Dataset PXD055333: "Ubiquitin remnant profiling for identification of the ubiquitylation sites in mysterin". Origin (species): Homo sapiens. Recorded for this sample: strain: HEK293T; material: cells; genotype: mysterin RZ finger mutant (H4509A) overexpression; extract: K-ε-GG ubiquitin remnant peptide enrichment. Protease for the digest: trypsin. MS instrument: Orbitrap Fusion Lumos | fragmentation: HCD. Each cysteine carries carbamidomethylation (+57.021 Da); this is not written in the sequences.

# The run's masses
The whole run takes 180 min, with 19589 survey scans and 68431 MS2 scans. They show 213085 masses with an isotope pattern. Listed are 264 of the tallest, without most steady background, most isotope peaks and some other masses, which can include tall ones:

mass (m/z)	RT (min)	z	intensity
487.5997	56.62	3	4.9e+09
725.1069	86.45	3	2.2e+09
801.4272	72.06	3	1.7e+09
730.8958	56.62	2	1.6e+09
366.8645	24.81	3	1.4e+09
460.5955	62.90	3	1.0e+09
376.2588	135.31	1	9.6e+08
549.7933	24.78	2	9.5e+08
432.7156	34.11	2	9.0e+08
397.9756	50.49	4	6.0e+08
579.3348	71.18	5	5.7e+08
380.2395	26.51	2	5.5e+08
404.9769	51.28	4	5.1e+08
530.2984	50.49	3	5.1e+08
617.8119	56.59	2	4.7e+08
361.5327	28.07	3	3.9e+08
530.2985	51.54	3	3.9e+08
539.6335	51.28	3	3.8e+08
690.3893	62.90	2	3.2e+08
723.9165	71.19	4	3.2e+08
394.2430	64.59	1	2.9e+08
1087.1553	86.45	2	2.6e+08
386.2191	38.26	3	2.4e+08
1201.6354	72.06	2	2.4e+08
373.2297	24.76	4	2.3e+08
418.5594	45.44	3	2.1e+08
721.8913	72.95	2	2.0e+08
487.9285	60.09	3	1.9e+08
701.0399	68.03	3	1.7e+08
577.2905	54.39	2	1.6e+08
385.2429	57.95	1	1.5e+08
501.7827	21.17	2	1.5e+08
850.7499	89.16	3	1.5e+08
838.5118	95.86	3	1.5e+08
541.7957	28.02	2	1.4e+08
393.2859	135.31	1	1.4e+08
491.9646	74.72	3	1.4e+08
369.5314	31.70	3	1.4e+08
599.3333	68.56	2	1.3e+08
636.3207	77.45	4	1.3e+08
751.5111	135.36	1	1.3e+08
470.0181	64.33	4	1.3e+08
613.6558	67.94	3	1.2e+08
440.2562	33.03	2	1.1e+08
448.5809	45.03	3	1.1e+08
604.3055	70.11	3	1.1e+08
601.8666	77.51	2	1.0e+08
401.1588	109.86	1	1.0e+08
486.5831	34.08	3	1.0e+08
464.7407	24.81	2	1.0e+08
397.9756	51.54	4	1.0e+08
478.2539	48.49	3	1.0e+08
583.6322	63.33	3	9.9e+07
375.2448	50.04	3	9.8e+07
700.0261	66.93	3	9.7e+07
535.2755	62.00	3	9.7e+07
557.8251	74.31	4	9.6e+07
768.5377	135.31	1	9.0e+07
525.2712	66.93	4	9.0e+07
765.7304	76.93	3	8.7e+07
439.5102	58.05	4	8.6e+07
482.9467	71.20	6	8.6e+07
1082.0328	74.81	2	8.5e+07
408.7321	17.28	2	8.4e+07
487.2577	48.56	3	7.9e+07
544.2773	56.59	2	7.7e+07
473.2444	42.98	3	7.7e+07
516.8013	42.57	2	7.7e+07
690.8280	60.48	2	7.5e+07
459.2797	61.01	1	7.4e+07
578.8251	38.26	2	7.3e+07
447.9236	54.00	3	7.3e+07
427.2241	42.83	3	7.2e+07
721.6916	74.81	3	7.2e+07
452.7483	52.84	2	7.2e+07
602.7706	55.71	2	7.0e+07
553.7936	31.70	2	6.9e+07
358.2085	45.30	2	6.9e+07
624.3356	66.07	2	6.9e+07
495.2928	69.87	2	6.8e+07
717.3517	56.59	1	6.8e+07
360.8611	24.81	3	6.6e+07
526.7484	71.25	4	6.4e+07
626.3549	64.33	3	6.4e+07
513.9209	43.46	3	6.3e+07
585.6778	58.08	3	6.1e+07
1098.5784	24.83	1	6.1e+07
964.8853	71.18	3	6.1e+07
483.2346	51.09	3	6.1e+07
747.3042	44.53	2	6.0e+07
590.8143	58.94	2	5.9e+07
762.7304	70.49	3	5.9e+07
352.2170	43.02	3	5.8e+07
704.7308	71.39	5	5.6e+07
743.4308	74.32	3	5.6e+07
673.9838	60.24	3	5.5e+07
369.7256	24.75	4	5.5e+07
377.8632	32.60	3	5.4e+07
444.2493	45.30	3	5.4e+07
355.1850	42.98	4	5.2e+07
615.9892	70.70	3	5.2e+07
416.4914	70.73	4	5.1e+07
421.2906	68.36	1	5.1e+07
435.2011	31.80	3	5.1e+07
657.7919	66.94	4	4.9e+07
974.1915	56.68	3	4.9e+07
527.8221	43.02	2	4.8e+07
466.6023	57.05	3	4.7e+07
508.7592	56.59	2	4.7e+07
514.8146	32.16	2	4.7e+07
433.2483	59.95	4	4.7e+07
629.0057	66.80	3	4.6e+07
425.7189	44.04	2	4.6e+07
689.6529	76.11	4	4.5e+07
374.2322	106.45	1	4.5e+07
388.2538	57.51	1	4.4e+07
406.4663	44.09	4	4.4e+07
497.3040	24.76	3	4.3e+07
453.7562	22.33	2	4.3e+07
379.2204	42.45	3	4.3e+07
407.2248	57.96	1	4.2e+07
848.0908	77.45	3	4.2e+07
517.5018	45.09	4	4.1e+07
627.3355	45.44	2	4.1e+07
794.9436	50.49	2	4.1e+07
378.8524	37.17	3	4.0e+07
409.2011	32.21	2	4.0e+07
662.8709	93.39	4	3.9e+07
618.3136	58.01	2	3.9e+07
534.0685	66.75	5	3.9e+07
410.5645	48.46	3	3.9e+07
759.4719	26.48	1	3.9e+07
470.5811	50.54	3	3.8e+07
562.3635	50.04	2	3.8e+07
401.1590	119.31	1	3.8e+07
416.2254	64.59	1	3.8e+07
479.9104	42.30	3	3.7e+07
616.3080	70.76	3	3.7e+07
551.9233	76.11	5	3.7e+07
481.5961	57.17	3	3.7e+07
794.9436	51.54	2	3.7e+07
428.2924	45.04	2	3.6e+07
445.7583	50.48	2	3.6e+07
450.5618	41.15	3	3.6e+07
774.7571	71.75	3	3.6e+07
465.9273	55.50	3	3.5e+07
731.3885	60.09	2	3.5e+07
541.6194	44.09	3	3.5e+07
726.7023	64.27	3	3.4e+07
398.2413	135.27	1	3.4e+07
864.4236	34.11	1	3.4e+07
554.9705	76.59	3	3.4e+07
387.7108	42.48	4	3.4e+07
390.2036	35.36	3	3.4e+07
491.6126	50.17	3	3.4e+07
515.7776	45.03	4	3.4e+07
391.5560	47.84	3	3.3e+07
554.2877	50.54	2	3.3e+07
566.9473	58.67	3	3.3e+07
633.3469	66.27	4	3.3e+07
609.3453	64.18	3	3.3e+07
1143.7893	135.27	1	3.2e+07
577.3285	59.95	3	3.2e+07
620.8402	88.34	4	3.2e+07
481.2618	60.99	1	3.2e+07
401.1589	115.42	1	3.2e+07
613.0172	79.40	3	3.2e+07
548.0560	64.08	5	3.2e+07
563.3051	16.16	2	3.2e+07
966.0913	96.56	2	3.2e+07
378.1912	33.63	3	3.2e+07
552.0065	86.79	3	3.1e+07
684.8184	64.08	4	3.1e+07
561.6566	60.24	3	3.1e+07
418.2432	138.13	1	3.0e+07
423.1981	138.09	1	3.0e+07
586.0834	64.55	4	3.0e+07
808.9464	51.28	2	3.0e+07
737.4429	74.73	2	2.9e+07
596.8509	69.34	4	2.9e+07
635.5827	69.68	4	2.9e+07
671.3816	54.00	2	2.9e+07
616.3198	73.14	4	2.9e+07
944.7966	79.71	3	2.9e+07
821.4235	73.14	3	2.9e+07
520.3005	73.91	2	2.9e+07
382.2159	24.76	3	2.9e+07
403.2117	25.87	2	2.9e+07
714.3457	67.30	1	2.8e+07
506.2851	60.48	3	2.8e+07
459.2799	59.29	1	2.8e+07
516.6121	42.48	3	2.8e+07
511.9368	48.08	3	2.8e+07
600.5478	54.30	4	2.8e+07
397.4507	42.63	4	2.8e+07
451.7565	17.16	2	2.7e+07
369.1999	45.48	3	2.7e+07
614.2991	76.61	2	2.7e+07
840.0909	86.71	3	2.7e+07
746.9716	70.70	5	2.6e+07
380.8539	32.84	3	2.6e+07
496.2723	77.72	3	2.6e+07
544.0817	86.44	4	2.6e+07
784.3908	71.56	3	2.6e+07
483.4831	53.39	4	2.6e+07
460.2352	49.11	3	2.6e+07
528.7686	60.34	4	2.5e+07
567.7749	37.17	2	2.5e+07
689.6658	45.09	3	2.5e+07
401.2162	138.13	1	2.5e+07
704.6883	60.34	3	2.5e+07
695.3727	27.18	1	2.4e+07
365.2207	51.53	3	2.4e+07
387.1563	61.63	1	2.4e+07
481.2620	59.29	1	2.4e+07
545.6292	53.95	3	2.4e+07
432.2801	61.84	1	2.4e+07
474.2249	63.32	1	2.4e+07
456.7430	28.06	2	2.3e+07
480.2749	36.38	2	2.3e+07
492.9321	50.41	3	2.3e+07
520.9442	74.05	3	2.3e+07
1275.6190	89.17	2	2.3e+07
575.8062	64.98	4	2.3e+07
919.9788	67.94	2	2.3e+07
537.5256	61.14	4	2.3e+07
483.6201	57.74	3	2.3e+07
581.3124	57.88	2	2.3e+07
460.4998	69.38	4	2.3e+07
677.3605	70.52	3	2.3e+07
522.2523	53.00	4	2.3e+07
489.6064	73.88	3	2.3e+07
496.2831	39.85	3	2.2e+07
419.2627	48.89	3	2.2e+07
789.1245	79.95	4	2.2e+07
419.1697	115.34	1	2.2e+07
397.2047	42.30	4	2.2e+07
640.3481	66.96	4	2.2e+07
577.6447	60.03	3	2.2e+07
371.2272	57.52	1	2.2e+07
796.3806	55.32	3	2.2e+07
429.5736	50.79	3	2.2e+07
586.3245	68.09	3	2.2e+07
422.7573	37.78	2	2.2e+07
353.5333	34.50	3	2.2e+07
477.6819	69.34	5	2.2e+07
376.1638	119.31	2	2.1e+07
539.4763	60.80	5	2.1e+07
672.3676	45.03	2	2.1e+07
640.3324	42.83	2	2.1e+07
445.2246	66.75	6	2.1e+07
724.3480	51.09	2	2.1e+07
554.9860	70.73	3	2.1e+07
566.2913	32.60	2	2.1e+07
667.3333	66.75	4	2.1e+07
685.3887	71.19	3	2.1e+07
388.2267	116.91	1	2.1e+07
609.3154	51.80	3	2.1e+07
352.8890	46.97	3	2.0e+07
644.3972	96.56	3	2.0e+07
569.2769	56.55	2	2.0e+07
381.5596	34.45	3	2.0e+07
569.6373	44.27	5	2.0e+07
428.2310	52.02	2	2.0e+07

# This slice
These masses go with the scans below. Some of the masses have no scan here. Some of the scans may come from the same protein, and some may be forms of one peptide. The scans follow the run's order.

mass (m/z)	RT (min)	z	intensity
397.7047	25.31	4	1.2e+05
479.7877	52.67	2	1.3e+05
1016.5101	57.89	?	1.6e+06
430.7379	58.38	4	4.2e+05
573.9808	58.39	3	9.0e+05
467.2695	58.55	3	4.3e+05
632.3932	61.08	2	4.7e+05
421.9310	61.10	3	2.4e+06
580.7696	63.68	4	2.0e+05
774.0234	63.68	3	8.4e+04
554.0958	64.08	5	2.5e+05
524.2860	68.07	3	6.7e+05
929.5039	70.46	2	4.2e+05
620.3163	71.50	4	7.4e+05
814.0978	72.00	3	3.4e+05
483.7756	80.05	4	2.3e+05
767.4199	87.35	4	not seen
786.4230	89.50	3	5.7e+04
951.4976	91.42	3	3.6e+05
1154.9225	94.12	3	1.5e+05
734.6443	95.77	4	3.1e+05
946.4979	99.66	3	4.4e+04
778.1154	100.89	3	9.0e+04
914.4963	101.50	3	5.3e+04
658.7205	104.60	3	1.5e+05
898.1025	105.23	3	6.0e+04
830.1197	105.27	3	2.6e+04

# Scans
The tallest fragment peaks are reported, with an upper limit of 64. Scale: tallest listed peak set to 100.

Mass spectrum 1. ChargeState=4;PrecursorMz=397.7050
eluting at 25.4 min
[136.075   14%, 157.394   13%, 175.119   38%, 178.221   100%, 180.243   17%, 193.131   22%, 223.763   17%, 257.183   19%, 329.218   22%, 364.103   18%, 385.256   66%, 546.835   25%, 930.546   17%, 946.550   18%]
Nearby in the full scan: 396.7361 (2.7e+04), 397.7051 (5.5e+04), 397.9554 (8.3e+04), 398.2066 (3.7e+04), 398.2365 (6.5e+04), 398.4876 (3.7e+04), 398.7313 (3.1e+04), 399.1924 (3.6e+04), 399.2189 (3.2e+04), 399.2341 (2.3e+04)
Fragment matches:
175.119 y1 +R
385.256 y3 +PI
193.131 y3^2
257.183 y4^2 +K
Top hit: TK[GG]EDEKDDKPIR
Probability correct: 0.35
Other possibilities: TKEDEKDDK[GG]PIR [0.25]; TKEDEK[GG]DDKPIR [0.25]
These differ only in where the modification sits.

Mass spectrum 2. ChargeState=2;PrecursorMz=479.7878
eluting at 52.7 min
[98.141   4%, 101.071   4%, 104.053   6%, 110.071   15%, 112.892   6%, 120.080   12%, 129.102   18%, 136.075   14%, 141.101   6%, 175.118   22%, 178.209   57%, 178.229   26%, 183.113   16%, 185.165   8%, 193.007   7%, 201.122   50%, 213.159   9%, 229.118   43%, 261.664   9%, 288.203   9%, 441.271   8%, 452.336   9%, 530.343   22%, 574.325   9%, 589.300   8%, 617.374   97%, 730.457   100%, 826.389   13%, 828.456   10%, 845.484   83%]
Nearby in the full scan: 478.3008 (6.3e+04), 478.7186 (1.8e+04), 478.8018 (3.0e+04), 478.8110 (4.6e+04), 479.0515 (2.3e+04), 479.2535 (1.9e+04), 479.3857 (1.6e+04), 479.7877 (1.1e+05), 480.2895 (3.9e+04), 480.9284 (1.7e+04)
Fragment matches:
175.118 y1 +R
288.203 y2 +L
530.343 y3 +K[GG]
617.374 y4 +S
730.457 y5 +L
845.484 y6 +D
229.118 b2 +LD
828.456 y6-NH3
201.122 a2
Top hit: LDLSK[GG]LR
Probability correct: 0.99
Other possibilities: none found

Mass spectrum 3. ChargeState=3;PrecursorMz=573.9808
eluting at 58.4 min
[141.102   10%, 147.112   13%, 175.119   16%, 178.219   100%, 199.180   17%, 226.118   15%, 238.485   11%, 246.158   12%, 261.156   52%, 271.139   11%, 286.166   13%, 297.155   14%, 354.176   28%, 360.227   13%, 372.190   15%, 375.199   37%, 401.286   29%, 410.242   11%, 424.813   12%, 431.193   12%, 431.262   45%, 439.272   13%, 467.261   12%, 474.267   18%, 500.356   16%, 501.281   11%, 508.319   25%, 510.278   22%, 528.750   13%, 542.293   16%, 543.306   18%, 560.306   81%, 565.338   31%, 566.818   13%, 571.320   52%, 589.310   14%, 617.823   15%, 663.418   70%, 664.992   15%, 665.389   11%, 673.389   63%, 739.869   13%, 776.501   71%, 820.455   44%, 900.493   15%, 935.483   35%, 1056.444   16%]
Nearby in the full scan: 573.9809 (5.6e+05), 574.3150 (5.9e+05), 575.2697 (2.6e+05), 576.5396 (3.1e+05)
Fragment matches:
147.112 y1 +K
261.156 y2 +N
360.227 y3 +V
431.262 y4 +A
560.306 y5 +E
673.389 y6 +L
820.455 y7 +F
935.483 y8 +D
589.310 y9^2 +K[GG]
739.869 y12^2 +ATE
543.306 b5
900.493 b7 +K[GG]D
542.293 y5-H2O
Top hit: KIATEK[GG]DFLEAVNK
Probability correct: 0.90
Other possibilities: K[GG]IATEKDFLEAVNK [0.10]
These differ only in where the modification sits.

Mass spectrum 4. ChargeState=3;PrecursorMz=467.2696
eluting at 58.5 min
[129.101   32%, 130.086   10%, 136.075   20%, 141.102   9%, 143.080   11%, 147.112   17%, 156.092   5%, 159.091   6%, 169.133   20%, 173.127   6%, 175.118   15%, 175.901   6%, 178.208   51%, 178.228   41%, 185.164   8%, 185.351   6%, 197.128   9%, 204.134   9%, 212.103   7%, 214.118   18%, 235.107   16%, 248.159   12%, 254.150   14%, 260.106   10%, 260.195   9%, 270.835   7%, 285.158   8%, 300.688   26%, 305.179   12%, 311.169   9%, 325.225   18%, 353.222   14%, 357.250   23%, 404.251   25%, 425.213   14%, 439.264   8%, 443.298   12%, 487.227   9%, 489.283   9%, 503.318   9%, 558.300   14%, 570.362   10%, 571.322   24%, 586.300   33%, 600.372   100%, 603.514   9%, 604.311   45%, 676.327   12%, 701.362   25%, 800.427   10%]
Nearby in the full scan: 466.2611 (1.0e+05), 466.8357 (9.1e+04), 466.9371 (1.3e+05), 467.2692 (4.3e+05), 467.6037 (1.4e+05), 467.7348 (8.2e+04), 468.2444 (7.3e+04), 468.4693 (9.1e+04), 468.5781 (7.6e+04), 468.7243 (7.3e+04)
Fragment matches:
147.112 y1 +K
248.159 y2 +T
404.251 y4 +GV
503.318 y5 +V
600.372 y6 +P
300.688 y6^2
489.283 b3 +K[GG]VF
604.311 b4 +D
701.362 b5 +P
800.427 b6 +V
129.101 y1-H2O
130.086 y1-NH3
586.300 b4-H2O
254.150 internal PVG
Top hit: K[GG]VFDPVPVGVTK
Probability correct: 0.99
Other possibilities: none found

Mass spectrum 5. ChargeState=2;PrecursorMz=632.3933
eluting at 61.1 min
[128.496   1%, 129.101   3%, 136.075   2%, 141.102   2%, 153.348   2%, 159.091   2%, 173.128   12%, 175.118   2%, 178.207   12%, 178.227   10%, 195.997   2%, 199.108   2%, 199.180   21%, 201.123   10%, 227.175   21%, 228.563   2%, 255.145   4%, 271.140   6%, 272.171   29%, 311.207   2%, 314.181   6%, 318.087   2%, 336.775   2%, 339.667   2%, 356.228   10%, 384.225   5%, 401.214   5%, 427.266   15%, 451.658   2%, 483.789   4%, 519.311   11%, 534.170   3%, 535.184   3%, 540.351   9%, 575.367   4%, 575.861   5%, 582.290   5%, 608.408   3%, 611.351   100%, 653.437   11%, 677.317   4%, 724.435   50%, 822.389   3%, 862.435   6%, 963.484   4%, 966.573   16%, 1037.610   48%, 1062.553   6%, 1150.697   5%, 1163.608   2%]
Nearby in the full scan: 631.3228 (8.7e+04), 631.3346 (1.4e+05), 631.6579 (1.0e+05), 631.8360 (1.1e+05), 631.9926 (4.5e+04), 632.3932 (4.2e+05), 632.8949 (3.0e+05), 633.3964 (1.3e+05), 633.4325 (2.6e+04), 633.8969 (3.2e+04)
Fragment matches:
175.118 y1 +R
272.171 y2 +P
401.214 y3 +E
611.351 y5 +PI
724.435 y6 +L
966.573 y7 +K[GG]
483.789 y7^2
1037.610 y8 +A
519.311 y8^2
1150.697 y9 +L
227.175 b2 +IL
540.351 b4 +AK[GG]
653.437 b5 +L
255.145 y2-NH3
199.180 a2
314.181 internal AK[GG]
356.228 internal K[GG]L
427.266 internal LAK[GG]
Top hit: ILAK[GG]LPIEPR
Probability correct: 0.99
Other possibilities: none found

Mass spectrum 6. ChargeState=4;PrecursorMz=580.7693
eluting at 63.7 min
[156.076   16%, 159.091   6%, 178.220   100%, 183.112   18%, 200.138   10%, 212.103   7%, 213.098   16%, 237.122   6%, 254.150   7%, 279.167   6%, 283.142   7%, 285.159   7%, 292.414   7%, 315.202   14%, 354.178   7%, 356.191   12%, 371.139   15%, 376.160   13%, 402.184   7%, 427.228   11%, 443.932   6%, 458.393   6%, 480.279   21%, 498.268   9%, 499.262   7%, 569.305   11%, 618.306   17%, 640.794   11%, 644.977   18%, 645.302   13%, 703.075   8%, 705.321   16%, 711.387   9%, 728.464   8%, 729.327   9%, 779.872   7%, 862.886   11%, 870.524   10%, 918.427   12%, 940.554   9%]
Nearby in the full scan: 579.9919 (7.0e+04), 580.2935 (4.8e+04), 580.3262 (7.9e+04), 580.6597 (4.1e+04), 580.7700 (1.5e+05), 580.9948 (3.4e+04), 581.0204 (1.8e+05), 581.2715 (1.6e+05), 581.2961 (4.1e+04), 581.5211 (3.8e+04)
Fragment matches:
156.076 y1 +H
213.098 y2 +G
376.160 y3 +Y
618.306 y4 +K[GG]
918.427 y13^2
644.977 y14^3 +P
729.327 y5-NH3
371.139 b3-NH3
640.794 b10-H2O^2
705.321 b11-H2O^2
200.138 a2
499.262 internal LDNR
159.091 W immonium
Top hit: QVCPLDNREWEFQK[GG]YGH
Probability correct: 0.90
Other possibilities: none found

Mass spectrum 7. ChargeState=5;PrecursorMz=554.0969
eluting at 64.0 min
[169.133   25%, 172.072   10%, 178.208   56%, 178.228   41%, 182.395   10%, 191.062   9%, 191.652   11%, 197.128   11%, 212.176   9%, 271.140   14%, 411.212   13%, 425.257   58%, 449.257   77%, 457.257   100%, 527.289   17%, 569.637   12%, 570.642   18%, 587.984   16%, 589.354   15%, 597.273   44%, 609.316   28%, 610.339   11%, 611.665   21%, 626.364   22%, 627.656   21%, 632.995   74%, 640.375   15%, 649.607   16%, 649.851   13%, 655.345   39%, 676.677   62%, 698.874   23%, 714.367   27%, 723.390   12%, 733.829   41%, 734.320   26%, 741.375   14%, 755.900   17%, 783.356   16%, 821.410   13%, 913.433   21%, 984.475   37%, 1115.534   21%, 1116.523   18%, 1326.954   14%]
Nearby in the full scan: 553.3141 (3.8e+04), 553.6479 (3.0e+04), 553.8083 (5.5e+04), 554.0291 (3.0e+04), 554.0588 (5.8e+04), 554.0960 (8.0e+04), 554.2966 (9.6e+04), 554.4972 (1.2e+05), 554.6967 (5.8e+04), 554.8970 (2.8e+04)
Fragment matches:
449.257 y8^2
627.656 y17^3
676.677 y18^3 +M[Oxidation]
714.367 y19^3 +L
172.072 b2 +GN
527.289 b4 +IK[GG]
626.364 b5 +V
821.410 b14^2
Top hit: GNIK[GG]VLM[Oxidation]ATNRPDTLDPALMRPGR
Probability correct: 0.65
Other possibilities: GNIK[GG]VLMATNRPDTLDPALM[Oxidation]RPGR [0.25]
These differ only in where the modification sits.

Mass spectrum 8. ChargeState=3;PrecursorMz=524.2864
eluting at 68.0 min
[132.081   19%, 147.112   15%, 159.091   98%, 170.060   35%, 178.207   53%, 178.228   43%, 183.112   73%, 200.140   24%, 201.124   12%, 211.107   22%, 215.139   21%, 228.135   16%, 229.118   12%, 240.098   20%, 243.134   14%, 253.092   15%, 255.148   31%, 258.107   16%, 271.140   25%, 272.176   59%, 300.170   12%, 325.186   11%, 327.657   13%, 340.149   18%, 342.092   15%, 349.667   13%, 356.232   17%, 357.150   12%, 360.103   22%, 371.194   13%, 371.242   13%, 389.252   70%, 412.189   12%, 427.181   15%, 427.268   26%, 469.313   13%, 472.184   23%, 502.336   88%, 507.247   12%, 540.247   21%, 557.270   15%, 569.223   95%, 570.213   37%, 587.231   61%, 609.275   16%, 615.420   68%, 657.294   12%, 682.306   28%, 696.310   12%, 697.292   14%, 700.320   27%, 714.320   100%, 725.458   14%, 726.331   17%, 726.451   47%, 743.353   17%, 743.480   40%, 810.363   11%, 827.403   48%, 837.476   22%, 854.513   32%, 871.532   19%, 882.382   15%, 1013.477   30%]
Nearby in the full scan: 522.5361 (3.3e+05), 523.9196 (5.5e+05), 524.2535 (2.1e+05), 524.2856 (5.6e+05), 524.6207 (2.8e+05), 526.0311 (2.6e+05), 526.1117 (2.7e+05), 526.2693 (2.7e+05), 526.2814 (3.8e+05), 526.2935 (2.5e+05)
Fragment matches:
147.112 y1 +K
389.252 y2 +K[GG]
502.336 y3 +L
615.420 y4 +L
743.480 y5 +Q
871.532 y6 +Q
228.135 b2 +QV
587.231 b5 +EDD
700.320 b6 +I
371.242 y2-H2O
726.451 y5-NH3
854.513 y6-NH3
211.107 b2-NH3
340.149 b3-NH3
569.223 b5-H2O
570.213 b5-NH3
682.306 b6-H2O
810.363 b7-H2O
200.140 a2
342.092 internal EDD-H2O
360.103 internal EDD
469.313 internal LLK[GG]
Top hit: QVEDDIQQLLK[GG]K
Probability correct: 0.95
Other possibilities: none found

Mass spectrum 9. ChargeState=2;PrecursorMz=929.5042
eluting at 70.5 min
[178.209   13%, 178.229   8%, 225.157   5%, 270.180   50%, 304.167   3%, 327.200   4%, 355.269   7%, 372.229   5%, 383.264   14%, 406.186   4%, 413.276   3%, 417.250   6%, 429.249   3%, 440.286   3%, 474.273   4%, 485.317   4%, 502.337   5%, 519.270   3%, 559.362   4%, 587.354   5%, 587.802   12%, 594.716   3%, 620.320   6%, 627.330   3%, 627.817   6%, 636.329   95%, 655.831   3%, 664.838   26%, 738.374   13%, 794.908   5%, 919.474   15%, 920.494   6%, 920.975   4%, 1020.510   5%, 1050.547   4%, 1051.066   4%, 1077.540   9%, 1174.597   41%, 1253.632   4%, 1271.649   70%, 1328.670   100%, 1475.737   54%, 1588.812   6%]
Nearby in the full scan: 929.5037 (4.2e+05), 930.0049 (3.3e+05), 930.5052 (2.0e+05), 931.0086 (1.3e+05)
Fragment matches:
406.186 y3 +CAR
519.270 y4 +L
620.320 y5 +T
919.474 y7 +GK[GG]
1077.540 y9 +GT
1174.597 y10 +P
587.802 y10^2
1271.649 y11 +P
636.329 y11^2
1328.670 y12 +G
664.838 y12^2
1475.737 y13 +F
738.374 y13^2
1588.812 y14 +L
794.908 y14^2
270.180 b3 +GVL
383.264 b4 +L
587.354 b6 +FG
1253.632 y11-H2O
627.817 y11-NH3^2
655.831 y12-H2O^2
355.269 a4
559.362 a6
920.494 precursor-H2O^2
Top hit: GVLLFGPPGTGK[GG]TLCAR
Probability correct: 0.99
Other possibilities: none found

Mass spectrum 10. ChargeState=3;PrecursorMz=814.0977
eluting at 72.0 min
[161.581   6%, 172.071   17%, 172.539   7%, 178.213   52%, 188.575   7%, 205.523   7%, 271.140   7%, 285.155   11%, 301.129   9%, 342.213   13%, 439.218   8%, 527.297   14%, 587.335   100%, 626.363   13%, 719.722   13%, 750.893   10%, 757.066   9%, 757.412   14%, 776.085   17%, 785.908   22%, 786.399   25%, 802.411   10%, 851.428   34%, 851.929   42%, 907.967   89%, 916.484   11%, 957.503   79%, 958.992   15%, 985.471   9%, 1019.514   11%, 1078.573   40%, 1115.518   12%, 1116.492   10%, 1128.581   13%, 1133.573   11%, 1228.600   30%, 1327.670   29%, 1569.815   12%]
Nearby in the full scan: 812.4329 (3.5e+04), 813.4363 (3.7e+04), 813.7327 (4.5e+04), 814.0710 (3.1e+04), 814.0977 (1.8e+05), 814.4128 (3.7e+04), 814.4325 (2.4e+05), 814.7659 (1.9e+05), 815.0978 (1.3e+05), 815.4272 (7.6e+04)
Fragment matches:
587.335 y5
916.484 y8 +TLD
1128.581 y10 +PD
785.908 y14^2
851.428 y15^2 +M
907.967 y16^2 +L
957.503 y17^2 +V
1078.573 y18^2 +K[GG]
172.071 b2 +GN
285.155 b3 +I
527.297 b4 +K[GG]
626.363 b5 +V
1133.573 b20^2
342.213 internal K[GG]V
851.929 y15^2 isotope
Top hit: GNIK[GG]VLMATNRPDTLDPALMR
Probability correct: 0.99
Other possibilities: none found

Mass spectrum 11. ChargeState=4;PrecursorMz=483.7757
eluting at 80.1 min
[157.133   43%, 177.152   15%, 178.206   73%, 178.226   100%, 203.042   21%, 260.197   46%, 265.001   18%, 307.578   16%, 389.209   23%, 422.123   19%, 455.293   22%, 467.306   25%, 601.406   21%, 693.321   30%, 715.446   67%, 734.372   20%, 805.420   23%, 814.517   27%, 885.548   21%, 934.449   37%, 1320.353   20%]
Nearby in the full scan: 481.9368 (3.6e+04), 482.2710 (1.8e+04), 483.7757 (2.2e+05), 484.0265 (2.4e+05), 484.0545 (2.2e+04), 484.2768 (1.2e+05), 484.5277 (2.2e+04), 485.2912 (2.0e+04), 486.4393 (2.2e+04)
Fragment matches:
260.197 y2 +IK
601.406 y4 +K[GG]V
715.446 y5 +N
814.517 y6 +V
885.548 y7 +A
805.420 b7
157.133 a2
Top hit: IATEKDFLEAVNK[GG]VIK
Probability correct: 0.90
Other possibilities: none found

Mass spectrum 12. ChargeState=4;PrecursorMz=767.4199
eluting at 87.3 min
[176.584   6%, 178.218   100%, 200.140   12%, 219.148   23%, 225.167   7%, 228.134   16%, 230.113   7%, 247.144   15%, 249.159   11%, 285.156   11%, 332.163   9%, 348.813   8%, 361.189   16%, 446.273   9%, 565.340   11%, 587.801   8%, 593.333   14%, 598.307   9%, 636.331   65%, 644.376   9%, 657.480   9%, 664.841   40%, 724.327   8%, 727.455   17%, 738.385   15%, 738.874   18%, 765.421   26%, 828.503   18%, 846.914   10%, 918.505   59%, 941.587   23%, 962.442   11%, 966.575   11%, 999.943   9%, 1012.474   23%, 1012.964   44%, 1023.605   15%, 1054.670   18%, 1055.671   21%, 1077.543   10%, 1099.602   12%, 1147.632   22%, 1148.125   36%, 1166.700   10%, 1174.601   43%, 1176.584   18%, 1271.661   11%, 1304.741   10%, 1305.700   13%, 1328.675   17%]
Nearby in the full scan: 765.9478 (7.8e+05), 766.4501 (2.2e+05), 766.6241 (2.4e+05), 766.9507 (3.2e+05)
Fragment matches:
1077.543 y9
1174.601 y10 +P
587.801 y10^2
1271.661 y11 +P
636.331 y11^2
1328.675 y12 +G
664.841 y12^2
738.385 y13^2 +F
1147.632 y20^2
765.421 y20^3
247.144 b2 +FV
361.189 b3 +N
644.376 b6 +LGI
219.148 a2
285.156 internal NLG
1148.125 y20^2 isotope
Top hit: FVNLGIEPPK[GG]GVLLFGPPGTGK[GG]TLCAR
Probability correct: 0.30
Other possibilities: none found

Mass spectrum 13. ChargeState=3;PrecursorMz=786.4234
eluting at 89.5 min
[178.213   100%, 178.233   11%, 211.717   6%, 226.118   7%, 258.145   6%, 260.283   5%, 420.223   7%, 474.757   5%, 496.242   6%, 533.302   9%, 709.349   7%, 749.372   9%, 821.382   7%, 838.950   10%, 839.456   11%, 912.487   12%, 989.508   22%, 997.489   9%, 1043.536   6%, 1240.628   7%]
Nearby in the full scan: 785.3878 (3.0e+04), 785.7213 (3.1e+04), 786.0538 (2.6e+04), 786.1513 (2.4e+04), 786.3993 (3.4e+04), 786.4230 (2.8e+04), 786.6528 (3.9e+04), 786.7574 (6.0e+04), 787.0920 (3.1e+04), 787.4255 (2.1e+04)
Fragment matches:
496.242 y4
749.372 y7 +GPV
997.489 y9 +TF
838.950 y14^2
912.487 y15^2 +F
258.145 b3 +GVT
839.456 y14^2 isotope
Top hit: GVTYLFPIQVK[GG]TFGPVYEGK
Probability correct: 0.85
Other possibilities: none found

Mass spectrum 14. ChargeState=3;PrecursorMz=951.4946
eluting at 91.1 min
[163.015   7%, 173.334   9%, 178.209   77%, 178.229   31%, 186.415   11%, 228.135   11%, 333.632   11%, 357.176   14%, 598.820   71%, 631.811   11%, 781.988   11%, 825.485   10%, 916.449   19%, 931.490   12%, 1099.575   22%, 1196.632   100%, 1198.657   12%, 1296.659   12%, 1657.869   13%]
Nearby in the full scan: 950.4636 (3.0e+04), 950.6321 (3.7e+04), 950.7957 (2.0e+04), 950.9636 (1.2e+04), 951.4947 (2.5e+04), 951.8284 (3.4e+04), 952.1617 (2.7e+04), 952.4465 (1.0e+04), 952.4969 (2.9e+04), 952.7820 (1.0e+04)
Fragment matches:
931.490 y8
1099.575 y10 +PA
1196.632 y11 +P
598.820 y11^2
228.135 b2 +IN
357.176 b3 +E
1296.659 b11-H2O
Top hit: INELTGIK[GG]ESDTGLAPPALWDLAADK
Probability correct: 0.60
Other possibilities: none found

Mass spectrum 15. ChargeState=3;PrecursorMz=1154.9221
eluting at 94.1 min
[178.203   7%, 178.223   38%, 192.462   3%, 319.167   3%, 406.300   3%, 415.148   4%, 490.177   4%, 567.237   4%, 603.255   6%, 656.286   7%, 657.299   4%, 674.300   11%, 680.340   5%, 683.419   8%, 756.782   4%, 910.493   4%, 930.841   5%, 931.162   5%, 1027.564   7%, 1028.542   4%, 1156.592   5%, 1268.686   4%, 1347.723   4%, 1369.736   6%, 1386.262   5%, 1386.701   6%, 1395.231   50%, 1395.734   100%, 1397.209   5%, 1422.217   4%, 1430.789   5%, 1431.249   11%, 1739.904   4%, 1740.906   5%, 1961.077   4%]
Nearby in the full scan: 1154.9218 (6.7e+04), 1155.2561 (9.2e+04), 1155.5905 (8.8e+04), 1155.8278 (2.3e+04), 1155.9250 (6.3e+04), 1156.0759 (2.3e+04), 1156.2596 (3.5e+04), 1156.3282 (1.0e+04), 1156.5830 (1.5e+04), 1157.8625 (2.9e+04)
Fragment matches:
683.419 y6
1027.564 y9 +SEQ
1268.686 y11 +LQ
1369.736 y12 +T
1395.231 y24^2
490.177 b5
603.255 b6 +L
674.300 b7 +A
1386.701 y24-NH3^2
1422.217 y25-NH3^2
415.148 b4-H2O
656.286 b7-H2O
680.340 internal PPALWD
1395.734 y24^2 isotope
Top hit: ESDTGLAPPALWDLAADK[GG]QTLQSEQPLQVAR
Probability correct: 0.60
Other possibilities: none found

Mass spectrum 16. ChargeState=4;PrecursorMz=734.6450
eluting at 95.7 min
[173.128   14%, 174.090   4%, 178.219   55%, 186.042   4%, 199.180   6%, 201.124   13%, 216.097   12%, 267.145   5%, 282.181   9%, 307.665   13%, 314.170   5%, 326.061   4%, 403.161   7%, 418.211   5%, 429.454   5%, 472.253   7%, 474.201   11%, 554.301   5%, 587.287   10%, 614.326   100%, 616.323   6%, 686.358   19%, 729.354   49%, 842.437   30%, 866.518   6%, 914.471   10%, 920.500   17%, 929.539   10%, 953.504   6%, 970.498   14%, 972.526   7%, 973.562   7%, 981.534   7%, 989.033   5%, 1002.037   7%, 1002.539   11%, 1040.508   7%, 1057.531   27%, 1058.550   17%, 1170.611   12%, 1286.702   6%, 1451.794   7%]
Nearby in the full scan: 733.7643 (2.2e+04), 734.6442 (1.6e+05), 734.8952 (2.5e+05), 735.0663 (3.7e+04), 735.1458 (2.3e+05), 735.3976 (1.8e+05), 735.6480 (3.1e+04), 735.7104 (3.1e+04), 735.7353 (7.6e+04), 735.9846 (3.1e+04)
Fragment matches:
418.211 y3 +NER
614.326 y5 +PV
307.665 y5^2
729.354 y6 +D
842.437 y7 +L
970.498 y8 +Q
1057.531 y9 +S
1170.611 y10 +I
1451.794 y13 +PAI
403.161 b4
474.201 b5 +A
587.287 b6 +L
686.358 b7 +V
914.471 b9 +VE
1040.508 y9-NH3
953.504 y16-NH3^2
1002.539 y17-H2O^2
173.128 internal VT-CO
201.124 internal VT
216.097 internal SQ
282.181 internal PAI
314.170 internal EAL
472.253 internal TK[GG]Q
Top hit: AAMEALVVEVTK[GG]QPAIISQLDPVNER
Probability correct: 0.99
Other possibilities: none found

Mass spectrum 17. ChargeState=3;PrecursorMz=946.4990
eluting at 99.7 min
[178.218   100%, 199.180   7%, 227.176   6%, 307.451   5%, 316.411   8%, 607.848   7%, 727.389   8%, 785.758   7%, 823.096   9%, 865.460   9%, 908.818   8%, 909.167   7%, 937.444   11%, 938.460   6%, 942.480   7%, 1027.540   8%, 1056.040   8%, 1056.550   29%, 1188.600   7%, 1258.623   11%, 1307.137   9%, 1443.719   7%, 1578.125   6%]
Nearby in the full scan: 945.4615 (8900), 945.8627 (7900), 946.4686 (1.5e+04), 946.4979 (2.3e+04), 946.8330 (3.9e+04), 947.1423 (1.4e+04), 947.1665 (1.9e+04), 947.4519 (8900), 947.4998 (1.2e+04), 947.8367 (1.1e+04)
Fragment matches:
937.444 y9
1258.623 y12 +AHI
942.480 y19^2
1027.540 y21^2 +AV
1056.040 y22^2 +G
227.176 b2 +LI
727.389 b5 +EEK[GG]
199.180 a2
Top hit: LIEEK[GG]GAVDALAAALAHISGASSFEPR
Probability correct: 0.60
Other possibilities: none found

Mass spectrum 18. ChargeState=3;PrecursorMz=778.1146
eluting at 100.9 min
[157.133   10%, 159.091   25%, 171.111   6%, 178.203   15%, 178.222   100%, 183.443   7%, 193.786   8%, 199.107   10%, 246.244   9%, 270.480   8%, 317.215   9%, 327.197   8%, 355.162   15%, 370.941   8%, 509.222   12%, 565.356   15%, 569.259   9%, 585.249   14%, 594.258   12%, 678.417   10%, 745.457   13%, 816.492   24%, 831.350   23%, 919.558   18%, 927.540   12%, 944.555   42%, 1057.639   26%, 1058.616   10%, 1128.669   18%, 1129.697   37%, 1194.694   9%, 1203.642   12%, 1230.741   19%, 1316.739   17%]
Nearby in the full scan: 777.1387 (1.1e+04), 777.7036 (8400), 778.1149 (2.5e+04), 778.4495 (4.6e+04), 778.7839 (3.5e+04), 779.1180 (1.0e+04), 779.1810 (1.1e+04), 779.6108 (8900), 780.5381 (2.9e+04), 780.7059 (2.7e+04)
Fragment matches:
678.417 y6
919.558 y8 +QL
1129.697 y10 +PL
565.356 y10^2
1230.741 y11 +T
1203.642 b11
157.133 a2
Top hit: AISAK[GG]GM[Oxidation]TLVTPLQLLLFASK
Probability correct: 0.60
Other possibilities: none found

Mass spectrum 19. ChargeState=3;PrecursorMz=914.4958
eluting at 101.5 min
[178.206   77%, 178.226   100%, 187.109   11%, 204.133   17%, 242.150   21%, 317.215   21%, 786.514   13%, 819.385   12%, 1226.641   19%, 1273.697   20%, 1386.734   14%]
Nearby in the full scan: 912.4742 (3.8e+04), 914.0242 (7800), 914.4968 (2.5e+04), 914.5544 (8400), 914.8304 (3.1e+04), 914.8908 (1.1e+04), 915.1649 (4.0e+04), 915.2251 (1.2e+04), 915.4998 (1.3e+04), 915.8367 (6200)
Fragment matches:
204.133 y2 +GK
317.215 y3 +I
786.514 y8
1273.697 y12
242.150 b2 +LQ
1226.641 b9
187.109 y2-NH3
Top hit: LQLK[GG]DQLLCLETEQESILGVIGK
Probability correct: 0.90
Other possibilities: none found

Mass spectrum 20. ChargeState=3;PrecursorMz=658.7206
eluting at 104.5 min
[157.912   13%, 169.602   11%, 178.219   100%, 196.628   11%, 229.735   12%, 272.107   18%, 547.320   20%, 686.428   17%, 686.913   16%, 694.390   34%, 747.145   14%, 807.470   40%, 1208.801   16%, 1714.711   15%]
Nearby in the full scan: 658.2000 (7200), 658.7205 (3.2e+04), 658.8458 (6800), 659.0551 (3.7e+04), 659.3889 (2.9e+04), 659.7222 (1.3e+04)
Fragment matches:
547.320 y4
694.390 y5 +F
807.470 y6 +L
686.428 y11^2
272.107 b3-H2O
Top hit: GMTLVTPLQLLLFASK[GG]K
Probability correct: 0.80
Other possibilities: GMTLVTPLQLLLFASKK[GG] [0.05]
These differ only in where the modification sits.

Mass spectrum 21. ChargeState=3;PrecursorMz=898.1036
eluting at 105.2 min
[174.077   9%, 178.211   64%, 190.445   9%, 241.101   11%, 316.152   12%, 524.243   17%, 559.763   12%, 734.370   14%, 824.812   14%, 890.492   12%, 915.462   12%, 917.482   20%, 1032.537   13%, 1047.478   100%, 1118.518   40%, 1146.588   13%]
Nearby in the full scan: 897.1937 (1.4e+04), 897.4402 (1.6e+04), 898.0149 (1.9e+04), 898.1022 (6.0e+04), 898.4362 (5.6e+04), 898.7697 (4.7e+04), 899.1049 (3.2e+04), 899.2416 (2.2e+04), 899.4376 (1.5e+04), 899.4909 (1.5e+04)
Fragment matches:
1047.478 y9
524.243 y9^2
1118.518 y10 +A
559.763 y10^2
917.482 b7
241.101 b2-H2O
316.152 internal DLS
Top hit: [Gln->pyro-Glu]-QFAK[GG]FVVDLSDQVAPTDIEEGMR
Probability correct: 0.60
Other possibilities: none found

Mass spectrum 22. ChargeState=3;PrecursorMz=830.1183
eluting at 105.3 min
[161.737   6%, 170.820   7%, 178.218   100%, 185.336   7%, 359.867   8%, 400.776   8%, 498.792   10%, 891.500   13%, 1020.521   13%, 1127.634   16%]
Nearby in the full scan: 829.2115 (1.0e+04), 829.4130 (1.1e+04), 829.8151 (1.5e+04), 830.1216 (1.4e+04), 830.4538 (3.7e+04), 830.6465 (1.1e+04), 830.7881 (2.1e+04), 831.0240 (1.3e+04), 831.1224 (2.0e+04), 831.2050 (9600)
Fragment matches:
891.500 y7
1020.521 y8 +E
1127.634 y19^2
Top hit: SFPPAAK[GG]SLLTIQEVDEFLLR
Probability correct: 0.60
Other possibilities: none found

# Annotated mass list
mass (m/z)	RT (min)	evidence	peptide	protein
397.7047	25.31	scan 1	TK[GG]EDEKDDKPIR (site uncertain)	PSMC2
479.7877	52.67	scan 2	LDLSK[GG]LR	DDX50
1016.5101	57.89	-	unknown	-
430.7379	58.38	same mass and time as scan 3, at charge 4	KIATEK[GG]DFLEAVNK (site uncertain)	PSMC2
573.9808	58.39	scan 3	KIATEK[GG]DFLEAVNK (site uncertain)	PSMC2
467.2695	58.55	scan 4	K[GG]VFDPVPVGVTK	DHX9
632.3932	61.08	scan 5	ILAK[GG]LPIEPR	DHX9
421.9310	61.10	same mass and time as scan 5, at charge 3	ILAK[GG]LPIEPR	DHX9
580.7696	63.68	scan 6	QVCPLDNREWEFQK[GG]YGH	RBX1
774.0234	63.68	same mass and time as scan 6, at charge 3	QVCPLDNREWEFQK[GG]YGH	RBX1
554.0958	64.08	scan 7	GNIK[GG]VLM[Oxidation]ATNRPDTLDPALMRPGR (site uncertain)	PSMC2
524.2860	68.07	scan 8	QVEDDIQQLLK[GG]K	PSMC2
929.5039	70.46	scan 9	GVLLFGPPGTGK[GG]TLCAR	PSMC2
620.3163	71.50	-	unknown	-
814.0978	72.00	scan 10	GNIK[GG]VLMATNRPDTLDPALMR	PSMC2
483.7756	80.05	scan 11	IATEKDFLEAVNK[GG]VIK	PSMC2
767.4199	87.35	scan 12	FVNLGIEPPK[GG]GVLLFGPPGTGK[GG]TLCAR (only a guess)	PSMC2, if the peptide is right
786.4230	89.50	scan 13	GVTYLFPIQVK[GG]TFGPVYEGK	DDX50
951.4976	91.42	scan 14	INELTGIK[GG]ESDTGLAPPALWDLAADK (uncertain)	PSMC2, if the peptide is right
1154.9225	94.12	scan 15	ESDTGLAPPALWDLAADK[GG]QTLQSEQPLQVAR (uncertain)	PSMC2, if the peptide is right
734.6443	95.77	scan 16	AAMEALVVEVTK[GG]QPAIISQLDPVNER	DHX9
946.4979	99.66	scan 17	LIEEK[GG]GAVDALAAALAHISGASSFEPR (uncertain)	DDX50, if the peptide is right
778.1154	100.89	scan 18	AISAK[GG]GM[Oxidation]TLVTPLQLLLFASK (uncertain)	DHX9, if the peptide is right
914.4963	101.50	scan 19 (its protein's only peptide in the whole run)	LQLK[GG]DQLLCLETEQESILGVIGK	CEP128 (rests on one peptide)
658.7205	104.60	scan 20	GMTLVTPLQLLLFASK[GG]K (site uncertain)	DHX9
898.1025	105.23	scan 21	[Gln->pyro-Glu]-QFAK[GG]FVVDLSDQVAPTDIEEGMR (uncertain)	PSMC2, if the peptide is right
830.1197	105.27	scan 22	SFPPAAK[GG]SLLTIQEVDEFLLR (uncertain)	LIG3, if the peptide is right

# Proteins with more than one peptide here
- Scans 1, 3, 7, 8, 9, 10 and 11: 7 peptides of 26S proteasome regulatory subunit 7 (PSMC2, P35998). These scans cover residues 12-23, 47-58, 211-227, 313-336 and 402-418 of its 433 residues. Scans 12, 14, 15 and 21 may belong here too.
- Scans 2 and 13: 2 peptides of ATP-dependent RNA helicase DDX50 (DDX50, Q9BQ39). These scans cover residues 156-175 and 279-285 of its 737 residues. Scan 17 may belong here too.
- Scans 4, 5, 16 and 20: 4 peptides of ATP-dependent RNA helicase A (DHX9, Q08211). These scans cover residues 697-708, 854-863, 1058-1074 and 1105-1130 of its 1270 residues. Scan 18 may belong here too.